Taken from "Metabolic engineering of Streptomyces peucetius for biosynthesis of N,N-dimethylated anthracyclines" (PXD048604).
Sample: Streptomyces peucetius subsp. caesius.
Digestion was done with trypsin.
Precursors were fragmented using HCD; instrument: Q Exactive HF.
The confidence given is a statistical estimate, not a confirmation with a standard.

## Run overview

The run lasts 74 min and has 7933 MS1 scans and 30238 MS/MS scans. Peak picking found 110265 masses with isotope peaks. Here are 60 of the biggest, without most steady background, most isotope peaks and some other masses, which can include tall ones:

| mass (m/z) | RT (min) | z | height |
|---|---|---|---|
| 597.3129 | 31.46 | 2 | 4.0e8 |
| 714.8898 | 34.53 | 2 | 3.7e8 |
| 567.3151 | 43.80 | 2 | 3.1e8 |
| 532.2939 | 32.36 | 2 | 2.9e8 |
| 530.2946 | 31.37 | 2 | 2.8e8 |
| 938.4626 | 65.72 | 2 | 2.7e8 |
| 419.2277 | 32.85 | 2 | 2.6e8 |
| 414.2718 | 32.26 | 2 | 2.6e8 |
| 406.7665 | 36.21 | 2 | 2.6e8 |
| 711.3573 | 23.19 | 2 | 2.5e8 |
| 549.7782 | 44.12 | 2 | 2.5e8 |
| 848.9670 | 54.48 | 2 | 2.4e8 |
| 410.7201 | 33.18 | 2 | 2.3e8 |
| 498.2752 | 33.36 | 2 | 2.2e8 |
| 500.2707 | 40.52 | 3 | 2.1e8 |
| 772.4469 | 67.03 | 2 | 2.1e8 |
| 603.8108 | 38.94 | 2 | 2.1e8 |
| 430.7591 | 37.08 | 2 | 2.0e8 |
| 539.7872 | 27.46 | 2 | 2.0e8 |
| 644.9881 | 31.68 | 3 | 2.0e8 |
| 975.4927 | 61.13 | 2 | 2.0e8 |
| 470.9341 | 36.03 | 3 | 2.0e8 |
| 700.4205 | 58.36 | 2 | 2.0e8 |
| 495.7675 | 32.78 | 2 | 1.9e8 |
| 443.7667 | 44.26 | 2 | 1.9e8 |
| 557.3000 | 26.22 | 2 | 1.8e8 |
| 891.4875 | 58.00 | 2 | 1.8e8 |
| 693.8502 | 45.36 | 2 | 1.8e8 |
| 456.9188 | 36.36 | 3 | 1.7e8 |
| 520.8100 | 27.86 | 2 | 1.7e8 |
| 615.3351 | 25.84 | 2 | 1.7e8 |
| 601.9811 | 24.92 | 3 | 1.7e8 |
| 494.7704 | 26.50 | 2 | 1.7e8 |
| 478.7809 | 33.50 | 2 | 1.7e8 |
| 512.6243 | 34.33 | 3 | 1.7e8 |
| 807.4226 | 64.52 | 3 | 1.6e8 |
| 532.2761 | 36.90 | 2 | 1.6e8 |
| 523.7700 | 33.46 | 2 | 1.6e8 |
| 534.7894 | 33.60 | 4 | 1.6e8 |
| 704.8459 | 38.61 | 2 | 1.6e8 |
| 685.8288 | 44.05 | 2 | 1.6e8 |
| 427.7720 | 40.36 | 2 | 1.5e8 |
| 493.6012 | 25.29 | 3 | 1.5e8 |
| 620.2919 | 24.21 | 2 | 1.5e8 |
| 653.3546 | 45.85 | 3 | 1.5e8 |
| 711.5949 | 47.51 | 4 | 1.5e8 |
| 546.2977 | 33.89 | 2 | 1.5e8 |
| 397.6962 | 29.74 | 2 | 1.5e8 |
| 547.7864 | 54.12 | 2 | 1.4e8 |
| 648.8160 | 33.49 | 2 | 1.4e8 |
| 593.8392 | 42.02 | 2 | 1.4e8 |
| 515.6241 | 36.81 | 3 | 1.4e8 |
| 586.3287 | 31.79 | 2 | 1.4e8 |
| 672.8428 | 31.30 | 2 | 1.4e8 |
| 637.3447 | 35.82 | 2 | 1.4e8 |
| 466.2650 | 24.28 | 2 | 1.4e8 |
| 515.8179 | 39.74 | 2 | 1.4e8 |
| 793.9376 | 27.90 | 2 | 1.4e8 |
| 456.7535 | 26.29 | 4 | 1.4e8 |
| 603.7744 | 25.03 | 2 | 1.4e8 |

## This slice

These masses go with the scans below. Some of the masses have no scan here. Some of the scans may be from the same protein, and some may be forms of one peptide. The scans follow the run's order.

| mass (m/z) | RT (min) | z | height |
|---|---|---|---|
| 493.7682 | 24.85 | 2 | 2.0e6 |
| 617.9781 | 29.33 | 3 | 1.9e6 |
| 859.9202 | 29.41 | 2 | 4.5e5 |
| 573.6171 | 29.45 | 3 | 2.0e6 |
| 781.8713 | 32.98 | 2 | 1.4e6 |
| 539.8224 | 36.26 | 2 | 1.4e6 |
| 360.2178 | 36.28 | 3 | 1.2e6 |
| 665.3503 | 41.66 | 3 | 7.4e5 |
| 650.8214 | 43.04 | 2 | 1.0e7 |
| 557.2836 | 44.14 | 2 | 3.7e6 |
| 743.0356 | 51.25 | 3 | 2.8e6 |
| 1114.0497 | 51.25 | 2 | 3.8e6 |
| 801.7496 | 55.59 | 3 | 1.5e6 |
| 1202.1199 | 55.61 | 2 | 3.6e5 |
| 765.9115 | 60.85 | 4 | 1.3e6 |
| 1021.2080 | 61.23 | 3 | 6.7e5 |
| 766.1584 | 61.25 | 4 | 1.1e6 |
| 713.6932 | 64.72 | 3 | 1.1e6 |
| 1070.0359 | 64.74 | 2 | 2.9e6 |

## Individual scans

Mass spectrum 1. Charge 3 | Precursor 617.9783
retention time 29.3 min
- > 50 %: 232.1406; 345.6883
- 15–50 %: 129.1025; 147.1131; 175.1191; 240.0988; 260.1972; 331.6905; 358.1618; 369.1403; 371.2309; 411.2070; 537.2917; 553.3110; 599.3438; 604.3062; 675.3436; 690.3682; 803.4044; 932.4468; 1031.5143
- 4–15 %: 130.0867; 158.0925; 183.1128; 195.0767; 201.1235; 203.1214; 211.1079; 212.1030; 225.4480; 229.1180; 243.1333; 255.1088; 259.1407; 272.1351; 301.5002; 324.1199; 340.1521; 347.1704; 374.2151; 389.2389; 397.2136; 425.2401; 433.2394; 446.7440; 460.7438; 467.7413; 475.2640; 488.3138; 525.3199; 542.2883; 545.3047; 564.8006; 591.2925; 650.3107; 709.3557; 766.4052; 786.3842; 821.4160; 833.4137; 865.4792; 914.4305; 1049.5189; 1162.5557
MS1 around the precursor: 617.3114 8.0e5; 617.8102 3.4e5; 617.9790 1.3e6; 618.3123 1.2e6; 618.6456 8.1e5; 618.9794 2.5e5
Suggested sequence: DRPALHMVEQAEKDGR
Confidence in the match: 99%
From: Cysteine synthase (OGH68_13190, A0ABY6I5S5)
Identified fragments:
mz,ion
345.6883,b6^2+
232.1406,y2
553.3110,b5
932.4468,y8
411.2070,b7^2+
175.1191,y1
690.3682,b6
1031.5143,y9
675.3436,y6
803.4044,y7
604.3062,y5
229.1180,int VE
211.1079,int VE-H2O
201.1235,int VE-CO
212.1030,b4-NH3^2+
255.1088,b2-NH3
460.7438,b8^2+
475.2640,y4
272.1351,b2
914.4305,y8-H2O
158.0925,y1-NH3
1049.5189,b9
821.4160,b7
347.1704,y3
1162.5557,y10
650.3107,y11^2+

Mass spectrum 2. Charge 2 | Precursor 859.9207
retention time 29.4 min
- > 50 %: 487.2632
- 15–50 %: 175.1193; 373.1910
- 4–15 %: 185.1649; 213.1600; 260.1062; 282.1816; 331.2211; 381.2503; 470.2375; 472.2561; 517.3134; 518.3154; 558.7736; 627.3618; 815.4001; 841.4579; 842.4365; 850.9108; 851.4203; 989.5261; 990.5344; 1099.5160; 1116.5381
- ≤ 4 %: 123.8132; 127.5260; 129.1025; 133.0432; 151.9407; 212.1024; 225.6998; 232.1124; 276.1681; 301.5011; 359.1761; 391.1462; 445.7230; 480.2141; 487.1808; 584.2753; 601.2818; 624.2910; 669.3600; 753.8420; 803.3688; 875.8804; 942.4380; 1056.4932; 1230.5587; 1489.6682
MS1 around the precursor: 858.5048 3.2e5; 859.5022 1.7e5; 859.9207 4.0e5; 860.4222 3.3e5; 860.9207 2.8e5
Suggested sequence: IVC[Carbamidomethyl]VMPENTSQERR
Confidence in the match: 99%
From: Cysteine synthase (OGH68_13190, A0ABY6I5S5)
Identified fragments:
mz,ion
175.1193,y1
373.1910,b3
1099.5160,y9-NH3
851.4203,prec-NH3^2+
1116.5381,y9
472.2561,b4
850.9108,prec-H2O^2+
185.1649,a2
331.2211,y2
213.1600,b2
558.7736,y9^2+
753.8420,y12^2+
624.2910,y10^2+
1230.5587,y10-NH3
133.0432,imm C(cam)
803.3688,y13^2+
1489.6682,y12-NH3
445.7230,y7^2+
391.1462,int C[Carbamidomethyl]VM
359.1761,int VC[Carbamidomethyl]V

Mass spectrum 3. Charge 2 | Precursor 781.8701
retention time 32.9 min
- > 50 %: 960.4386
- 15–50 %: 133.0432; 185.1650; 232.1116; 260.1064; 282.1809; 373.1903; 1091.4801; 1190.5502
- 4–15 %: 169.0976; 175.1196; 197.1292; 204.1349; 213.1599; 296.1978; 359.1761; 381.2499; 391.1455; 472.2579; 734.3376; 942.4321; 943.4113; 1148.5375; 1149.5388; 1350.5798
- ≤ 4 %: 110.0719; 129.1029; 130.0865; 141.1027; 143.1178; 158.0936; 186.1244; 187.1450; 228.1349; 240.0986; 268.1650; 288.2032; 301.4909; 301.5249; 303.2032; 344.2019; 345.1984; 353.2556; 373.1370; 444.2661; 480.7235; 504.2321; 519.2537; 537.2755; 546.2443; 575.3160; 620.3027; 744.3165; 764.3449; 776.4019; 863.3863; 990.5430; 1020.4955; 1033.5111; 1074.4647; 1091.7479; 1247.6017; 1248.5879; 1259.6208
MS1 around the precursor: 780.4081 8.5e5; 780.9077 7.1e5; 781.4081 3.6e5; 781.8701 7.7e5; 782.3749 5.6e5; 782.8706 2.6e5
Against scan 2, the neutral mass is about 156.10 Da lighter. Recurring here: that scan's b2, b3, b4 and y1. Shifted by that mass, divided by the ion's charge: that scan's y9 to 960.4386 (y8 here), y9^2+ to 480.7235 (y8^2+ here), y10^2+ to 546.2443 (y9^2+ here).
Suggested sequence: IVC[Carbamidomethyl]VMPENTSQER
Confidence in the match: 99%
From: Cysteine synthase (OGH68_13190, A0ABY6I5S5)
Identified fragments:
mz,ion
960.4386,y8
373.1903,b3
1091.4801,y9
260.1064,int VC[Carbamidomethyl]
232.1116,int VC[Carbamidomethyl]-CO
185.1650,a2
133.0432,imm C(cam)
1190.5502,y10
1350.5798,y11
213.1599,b2
175.1196,y1
391.1455,int C[Carbamidomethyl]VM
359.1761,int VC[Carbamidomethyl]V
734.3376,y6
472.2579,b4
943.4113,y8-NH3
942.4321,y8-H2O
863.3863,y7
480.7235,y8^2+
620.3027,y5
546.2443,y9^2+
444.2661,a4
519.2537,y4
345.1984,a3
158.0936,y1-NH3

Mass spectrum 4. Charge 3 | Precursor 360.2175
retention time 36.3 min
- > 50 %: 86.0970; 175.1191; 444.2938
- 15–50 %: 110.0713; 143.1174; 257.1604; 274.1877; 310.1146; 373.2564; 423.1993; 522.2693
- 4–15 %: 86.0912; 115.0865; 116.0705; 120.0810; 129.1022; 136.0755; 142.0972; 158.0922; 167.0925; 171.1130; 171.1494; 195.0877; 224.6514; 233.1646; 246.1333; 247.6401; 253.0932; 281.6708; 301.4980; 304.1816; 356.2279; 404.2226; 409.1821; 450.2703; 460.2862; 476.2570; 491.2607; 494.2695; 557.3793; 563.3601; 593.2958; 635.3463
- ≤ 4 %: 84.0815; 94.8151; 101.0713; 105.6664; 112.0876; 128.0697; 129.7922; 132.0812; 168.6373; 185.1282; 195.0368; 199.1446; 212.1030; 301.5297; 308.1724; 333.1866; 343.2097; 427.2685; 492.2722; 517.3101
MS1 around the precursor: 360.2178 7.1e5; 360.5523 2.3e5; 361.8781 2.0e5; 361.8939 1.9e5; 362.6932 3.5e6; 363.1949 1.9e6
Suggested sequence: LGHDVLAVVR
Confidence in the match: 99%
Identified fragments:
mz,ion
86.0970,imm L/I
175.1191,y1
444.2938,y4
373.2564,y3
274.1877,y2
423.1993,b4
522.2693,b5
110.0713,imm H
310.1146,int GHD
143.1174,a2
257.1604,y2-NH3
253.0932,int HD
158.0922,y1-NH3
171.1130,b2
494.2695,a5
409.1821,int GHDV
557.3793,y5
635.3463,b6
195.0877,int GH
171.1494,int VV-CO
356.2279,y3-NH3
167.0925,int GH-CO
308.1724,b3
427.2685,y4-NH3
199.1446,int VV
185.1282,int LA
212.1030,b4^2+
112.0876,imm R-NH3

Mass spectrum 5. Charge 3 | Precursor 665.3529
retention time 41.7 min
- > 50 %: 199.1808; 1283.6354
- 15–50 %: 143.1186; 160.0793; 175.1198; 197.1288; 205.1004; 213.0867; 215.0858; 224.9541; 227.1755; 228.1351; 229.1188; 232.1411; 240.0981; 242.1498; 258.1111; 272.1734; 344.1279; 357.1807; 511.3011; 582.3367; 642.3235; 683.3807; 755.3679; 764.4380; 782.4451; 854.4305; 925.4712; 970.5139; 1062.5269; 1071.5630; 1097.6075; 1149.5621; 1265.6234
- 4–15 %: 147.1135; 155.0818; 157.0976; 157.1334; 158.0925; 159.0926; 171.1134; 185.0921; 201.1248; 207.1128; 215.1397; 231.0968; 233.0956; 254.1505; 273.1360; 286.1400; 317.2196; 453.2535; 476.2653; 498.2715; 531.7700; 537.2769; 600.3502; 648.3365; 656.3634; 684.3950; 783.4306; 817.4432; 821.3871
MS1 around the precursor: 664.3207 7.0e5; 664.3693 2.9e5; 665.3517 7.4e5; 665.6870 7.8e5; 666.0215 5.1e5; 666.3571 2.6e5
Suggested sequence: LLAGVEQPDTGMVTAGHGLK
Confidence in the match: 99%
Identified fragments:
mz,ion
199.1808,a2
1283.6354,y13
683.3807,y7
227.1755,b2
764.4380,y8-H2O
782.4451,y8
1071.5630,y11
228.1351,int AGV
511.3011,y5
582.3367,y6
970.5139,y10
1265.6234,y13-H2O
642.3235,y13^2+
242.1498,int LAG
147.1135,y1
286.1400,int GVE
317.2196,y3

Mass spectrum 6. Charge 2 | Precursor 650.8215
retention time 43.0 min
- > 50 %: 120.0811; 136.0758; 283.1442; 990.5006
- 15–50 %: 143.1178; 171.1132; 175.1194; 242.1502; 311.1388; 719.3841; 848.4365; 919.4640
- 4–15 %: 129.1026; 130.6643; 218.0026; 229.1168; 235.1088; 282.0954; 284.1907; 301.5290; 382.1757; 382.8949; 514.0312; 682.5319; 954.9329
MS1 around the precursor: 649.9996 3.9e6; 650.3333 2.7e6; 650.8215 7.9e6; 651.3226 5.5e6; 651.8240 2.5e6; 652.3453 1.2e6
Suggested sequence: FYAAEGTWTVR
Confidence in the match: 99%
From: DUF1416 domain-containing protein (OGH68_16880, A0ABY6I7M4)
Identified fragments:
mz,ion
136.0758,imm Y
283.1442,a2
120.0811,imm F
990.5006,y9
311.1388,b2
719.3841,y6
919.4640,y8
175.1194,y1
382.1757,b3
235.1088,int YA

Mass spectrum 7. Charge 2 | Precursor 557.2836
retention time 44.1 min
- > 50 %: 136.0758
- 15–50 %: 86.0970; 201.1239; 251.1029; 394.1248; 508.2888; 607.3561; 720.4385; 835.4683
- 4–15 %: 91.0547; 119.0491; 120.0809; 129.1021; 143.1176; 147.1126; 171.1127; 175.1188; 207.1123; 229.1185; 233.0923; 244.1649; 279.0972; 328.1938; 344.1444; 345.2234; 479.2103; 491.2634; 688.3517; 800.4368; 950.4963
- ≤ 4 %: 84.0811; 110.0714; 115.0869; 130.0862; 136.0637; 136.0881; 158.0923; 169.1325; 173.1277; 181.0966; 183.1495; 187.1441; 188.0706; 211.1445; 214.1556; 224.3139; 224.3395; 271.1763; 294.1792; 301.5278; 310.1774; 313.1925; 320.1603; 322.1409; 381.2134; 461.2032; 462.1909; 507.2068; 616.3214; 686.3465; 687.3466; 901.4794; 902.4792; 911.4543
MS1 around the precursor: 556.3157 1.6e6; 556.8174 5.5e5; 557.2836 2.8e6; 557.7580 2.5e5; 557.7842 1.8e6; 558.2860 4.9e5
Suggested sequence: YDDLVYGLR
Confidence in the match: 99%
From: Cysteine synthase (OGH68_13190, A0ABY6I5S5)
Identified fragments:
mz,ion
136.0758,imm Y
508.2888,y4
394.1248,b3
607.3561,y5
835.4683,y7
86.0970,imm L/I
720.4385,y6
251.1029,a2
201.1239,int DL-CO
175.1188,y1
950.4963,y8
279.0972,b2
345.2234,y3
491.2634,y4-NH3
229.1185,int DL
328.1938,y3-NH3
143.1176,int GL-CO
344.1444,int DDL
479.2103,a4
171.1127,int GL
158.0923,y1-NH3
320.1603,int VYG
507.2068,b4
271.1763,y2-NH3

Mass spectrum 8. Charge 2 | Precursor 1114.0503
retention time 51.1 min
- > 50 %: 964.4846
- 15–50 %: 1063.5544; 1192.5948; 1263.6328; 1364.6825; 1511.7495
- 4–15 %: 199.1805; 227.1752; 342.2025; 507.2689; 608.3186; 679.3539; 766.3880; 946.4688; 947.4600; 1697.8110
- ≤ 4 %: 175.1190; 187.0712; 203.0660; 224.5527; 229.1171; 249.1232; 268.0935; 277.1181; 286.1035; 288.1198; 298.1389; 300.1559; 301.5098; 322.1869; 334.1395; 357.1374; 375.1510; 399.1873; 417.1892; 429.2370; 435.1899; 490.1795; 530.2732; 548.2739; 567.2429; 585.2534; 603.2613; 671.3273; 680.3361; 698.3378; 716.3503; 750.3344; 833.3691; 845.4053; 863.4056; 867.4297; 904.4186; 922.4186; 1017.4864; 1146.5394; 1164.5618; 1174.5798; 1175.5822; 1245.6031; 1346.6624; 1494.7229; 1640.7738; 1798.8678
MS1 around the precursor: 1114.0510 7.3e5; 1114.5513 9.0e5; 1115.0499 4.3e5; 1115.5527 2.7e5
Suggested sequence: LLDSTGEFTAEVPTSATGQFR
Confidence in the match: 99%
From: DUF1416 domain-containing protein (OGH68_16880, A0ABY6I7M4)
Identified fragments:
mz,ion
964.4846,y9
1063.5544,y10
1364.6825,y13
1511.7495,y14
1192.5948,y11
1697.8110,y16
199.1805,a2
342.2025,b3
608.3186,y5
507.2689,y4
679.3539,y6
947.4600,y9-NH3
227.1752,b2
766.3880,y7
175.1190,y1
716.3503,b7
1640.7738,y15
322.1869,y2
867.4297,y8
288.1198,int TGE
334.1395,int GEF
698.3378,b7-H2O
435.1899,int TGEF
1798.8678,y17
1175.5822,y11-NH3
530.2732,b5
1174.5798,y11-H2O
1346.6624,y13-H2O
375.1510,int STGE
187.0712,int GE
863.4056,b8
203.0660,int DS
1017.4864,b10-H2O
1245.6031,b12-H2O
249.1232,int FT
845.4053,b8-H2O
229.1171,int LD
1146.5394,b11-H2O
277.1181,int EF
300.1559,int AEV
429.2370,b4
1494.7229,y14-NH3

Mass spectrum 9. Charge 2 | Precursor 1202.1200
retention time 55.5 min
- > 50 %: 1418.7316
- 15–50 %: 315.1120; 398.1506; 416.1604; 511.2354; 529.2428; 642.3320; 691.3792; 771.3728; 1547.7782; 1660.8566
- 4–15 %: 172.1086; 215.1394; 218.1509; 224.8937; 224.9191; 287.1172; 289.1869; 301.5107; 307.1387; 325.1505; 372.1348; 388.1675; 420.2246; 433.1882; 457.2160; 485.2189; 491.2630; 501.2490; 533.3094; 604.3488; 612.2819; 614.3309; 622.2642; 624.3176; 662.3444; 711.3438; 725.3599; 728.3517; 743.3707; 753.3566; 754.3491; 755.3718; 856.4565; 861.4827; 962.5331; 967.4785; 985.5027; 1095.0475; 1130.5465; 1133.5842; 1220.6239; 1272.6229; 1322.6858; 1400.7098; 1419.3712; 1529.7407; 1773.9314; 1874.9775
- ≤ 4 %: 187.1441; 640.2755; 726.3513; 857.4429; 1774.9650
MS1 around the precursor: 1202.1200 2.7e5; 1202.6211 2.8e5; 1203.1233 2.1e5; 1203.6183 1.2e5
Suggested sequence: LTPGC[Carbamidomethyl]TILEPTSGNTGISLAMAAK
Confidence in the match: 99%
From: Cysteine synthase (OGH68_13190, A0ABY6I5S5)
Identified fragments:
mz,ion
1418.7316,y15
315.1120,int PGC[Carbamidomethyl]
511.2354,b5-H2O
1547.7782,y16
529.2428,b5
1660.8566,y17
416.1604,int TPGC[Carbamidomethyl]
691.3792,y7
501.2490,a5
420.2246,y4
725.3599,b7-H2O
743.3707,b7
491.2630,y5
1529.7407,y16-H2O
1220.6239,y13
967.4785,b9-H2O
1400.7098,y15-H2O
612.2819,b6-H2O
1133.5842,y12
289.1869,y3
218.1509,y2
985.5027,b9
1095.0475,y22^2+
215.1394,b2
861.4827,y9
962.5331,y10
604.3488,y6
1773.9314,y18
1874.9775,y19
856.4565,b8
187.1441,a2

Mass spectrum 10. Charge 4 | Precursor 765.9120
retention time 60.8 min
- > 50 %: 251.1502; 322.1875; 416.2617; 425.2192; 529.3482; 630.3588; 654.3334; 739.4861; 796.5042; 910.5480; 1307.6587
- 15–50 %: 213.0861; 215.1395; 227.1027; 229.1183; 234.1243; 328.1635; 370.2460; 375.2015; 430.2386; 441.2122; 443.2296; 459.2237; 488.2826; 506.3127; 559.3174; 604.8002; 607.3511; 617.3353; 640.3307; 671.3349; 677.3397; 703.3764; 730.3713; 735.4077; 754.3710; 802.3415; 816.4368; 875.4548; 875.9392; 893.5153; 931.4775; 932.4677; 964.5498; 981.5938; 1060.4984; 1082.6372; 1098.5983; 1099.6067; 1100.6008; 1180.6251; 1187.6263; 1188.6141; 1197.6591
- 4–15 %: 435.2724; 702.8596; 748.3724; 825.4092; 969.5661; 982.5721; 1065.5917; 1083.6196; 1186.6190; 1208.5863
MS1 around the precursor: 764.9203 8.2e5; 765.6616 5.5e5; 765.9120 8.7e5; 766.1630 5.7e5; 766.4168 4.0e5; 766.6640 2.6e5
Suggested sequence: IHALATGAKDDDVPPFTLDTADGPLLGALR
Confidence in the match: 90%
Identified fragments:
mz,ion
251.1502,b2
796.5042,y8
416.2617,y4
654.3334,b13^2+
739.4861,y7
322.1875,b3
1307.6587,b13
529.3482,y5
506.3127,b5
604.8002,b12^2+
893.5153,y9-H2O
215.1395,int TL
735.4077,b8
1180.6251,y12-H2O
370.2460,y7^2+
443.2296,int PPFT
964.5498,y10-H2O
875.4548,b17^2+
607.3511,b6
1065.5917,y11-H2O
1083.6196,y11
1208.5863,b12
435.2724,b4
982.5721,y10
702.8596,b14^2+
Likely also present: EVFTVTPTETEEDWAAIAER [z=3] - b2 229.1183, y3 375.2015, y4 488.2826, y5 559.3174, y6 630.3588, y7 816.4368

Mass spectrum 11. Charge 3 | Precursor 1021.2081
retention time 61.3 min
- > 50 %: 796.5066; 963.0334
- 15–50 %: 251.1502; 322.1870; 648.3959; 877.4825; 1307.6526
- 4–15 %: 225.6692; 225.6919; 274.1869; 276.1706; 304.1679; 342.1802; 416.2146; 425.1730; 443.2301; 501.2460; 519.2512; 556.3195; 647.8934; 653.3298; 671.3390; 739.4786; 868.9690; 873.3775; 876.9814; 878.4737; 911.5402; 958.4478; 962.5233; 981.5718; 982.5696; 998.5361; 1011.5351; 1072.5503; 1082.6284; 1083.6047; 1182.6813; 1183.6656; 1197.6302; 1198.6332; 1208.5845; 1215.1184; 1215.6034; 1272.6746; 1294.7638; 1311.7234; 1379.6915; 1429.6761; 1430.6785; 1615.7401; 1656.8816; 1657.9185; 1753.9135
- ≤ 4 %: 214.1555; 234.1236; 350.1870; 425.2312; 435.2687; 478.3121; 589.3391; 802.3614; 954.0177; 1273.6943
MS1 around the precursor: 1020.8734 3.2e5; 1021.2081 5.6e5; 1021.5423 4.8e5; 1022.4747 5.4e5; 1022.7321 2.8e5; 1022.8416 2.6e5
Suggested sequence: IHALATGAKDDDVPPFTLDTADGPLLGALR with an M+1 precursor
Confidence in the match: 90%
Identified fragments:
mz,ion
796.5066,y8
877.4825,y17^2+
1307.6526,b13
322.1870,b3
251.1502,b2
911.5402,y9
1083.6047,y11
982.5696,y10
1198.6332,y12
671.3390,int PPFTLD
739.4786,y7
1208.5845,b12
868.9690,y17-NH3^2+
1311.7234,y13
443.2301,int PPFT
342.1802,int PPF
1656.8816,y16
1753.9135,y17
435.2687,b4
589.3391,b6-H2O

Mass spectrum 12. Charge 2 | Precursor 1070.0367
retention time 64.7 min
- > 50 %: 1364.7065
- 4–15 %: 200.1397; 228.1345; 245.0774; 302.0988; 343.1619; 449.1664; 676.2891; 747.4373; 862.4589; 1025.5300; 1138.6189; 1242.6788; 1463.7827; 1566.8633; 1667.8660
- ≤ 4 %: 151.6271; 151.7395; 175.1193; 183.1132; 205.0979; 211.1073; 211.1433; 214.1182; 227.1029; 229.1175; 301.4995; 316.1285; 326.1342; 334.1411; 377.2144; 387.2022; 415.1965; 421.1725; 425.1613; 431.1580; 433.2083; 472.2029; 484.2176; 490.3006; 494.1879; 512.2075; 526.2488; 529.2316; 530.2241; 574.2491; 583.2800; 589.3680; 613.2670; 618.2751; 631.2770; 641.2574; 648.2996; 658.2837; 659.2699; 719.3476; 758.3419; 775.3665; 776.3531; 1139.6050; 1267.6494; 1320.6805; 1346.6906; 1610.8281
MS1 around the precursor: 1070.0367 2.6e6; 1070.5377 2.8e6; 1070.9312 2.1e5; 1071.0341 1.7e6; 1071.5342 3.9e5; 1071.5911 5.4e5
Suggested sequence: NLDEGFVPELYDASVLTTR
Confidence in the match: 99%
From: Cysteine synthase (OGH68_13190, A0ABY6I5S5)
Identified fragments:
mz,ion
1364.7065,y12
747.4373,y7
1463.7827,y13
228.1345,b2
302.0988,int DEG
200.1397,a2
449.1664,int DEGF
676.2891,b6
1025.5300,y9
1138.6189,y10
343.1619,b3
1667.8660,y15
862.4589,y8
245.0774,int DE
659.2699,b6-NH3
775.3665,b7
433.2083,int EGFV
334.1411,int EGF
529.2316,b5
175.1193,y1
512.2075,b5-NH3
490.3006,y4
211.1073,b2-NH3
1346.6906,y12-H2O
1610.8281,y14
377.2144,y3
758.3419,b7-NH3
326.1342,b3-NH3
205.0979,int GF
648.2996,a6
316.1285,int EGF-H2O
472.2029,b4
227.1029,int PE
589.3680,y5
1267.6494,y11
229.1175,int LD
618.2751,int PELYD
658.2837,b6-H2O

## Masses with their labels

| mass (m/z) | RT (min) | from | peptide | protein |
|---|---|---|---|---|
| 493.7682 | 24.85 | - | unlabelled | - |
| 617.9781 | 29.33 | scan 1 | DRPALHMVEQAEKDGR | Cysteine synthase (A0ABY6I5S5) |
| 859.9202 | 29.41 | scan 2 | IVC[Carbamidomethyl]VMPENTSQERR | Cysteine synthase (A0ABY6I5S5) |
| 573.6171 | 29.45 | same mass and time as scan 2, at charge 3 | IVC[Carbamidomethyl]VMPENTSQERR | Cysteine synthase (A0ABY6I5S5) |
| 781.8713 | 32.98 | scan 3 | IVC[Carbamidomethyl]VMPENTSQER | Cysteine synthase (A0ABY6I5S5) |
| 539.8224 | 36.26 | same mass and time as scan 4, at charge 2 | LGHDVLAVVR | - |
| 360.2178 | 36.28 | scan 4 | LGHDVLAVVR | - |
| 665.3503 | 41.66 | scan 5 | LLAGVEQPDTGMVTAGHGLK | - |
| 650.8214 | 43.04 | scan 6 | FYAAEGTWTVR | DUF1416 domain-containing protein (A0ABY6I7M4) |
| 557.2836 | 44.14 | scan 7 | YDDLVYGLR | Cysteine synthase (A0ABY6I5S5) |
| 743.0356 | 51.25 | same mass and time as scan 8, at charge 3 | LLDSTGEFTAEVPTSATGQFR | DUF1416 domain-containing protein (A0ABY6I7M4) |
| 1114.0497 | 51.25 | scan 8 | LLDSTGEFTAEVPTSATGQFR | DUF1416 domain-containing protein (A0ABY6I7M4) |
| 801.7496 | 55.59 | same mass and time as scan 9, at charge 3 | LTPGC[Carbamidomethyl]TILEPTSGNTGISLAMAAK | Cysteine synthase (A0ABY6I5S5) |
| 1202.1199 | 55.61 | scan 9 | LTPGC[Carbamidomethyl]TILEPTSGNTGISLAMAAK | Cysteine synthase (A0ABY6I5S5) |
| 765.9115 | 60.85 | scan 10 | IHALATGAKDDDVPPFTLDTADGPLLGALR | - |
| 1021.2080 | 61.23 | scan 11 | IHALATGAKDDDVPPFTLDTADGPLLGALR with an M+1 precursor | - |
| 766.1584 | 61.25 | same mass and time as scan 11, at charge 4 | IHALATGAKDDDVPPFTLDTADGPLLGALR with an M+1 precursor | - |
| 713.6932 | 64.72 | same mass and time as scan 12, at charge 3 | NLDEGFVPELYDASVLTTR | Cysteine synthase (A0ABY6I5S5) |
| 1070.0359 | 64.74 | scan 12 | NLDEGFVPELYDASVLTTR | Cysteine synthase (A0ABY6I5S5) |

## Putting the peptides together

- Scans 1, 2, 3, 7, 9 and 12: 6 peptides of Cysteine synthase (OGH68_13190, A0ABY6I5S5). These scans cover residues 44-83, 89-102 and 204-231 of its 316 residues.
- Scans 6 and 8: 2 peptides of DUF1416 domain-containing protein (OGH68_16880, A0ABY6I7M4). These scans cover residues 38-69 of its 95 residues.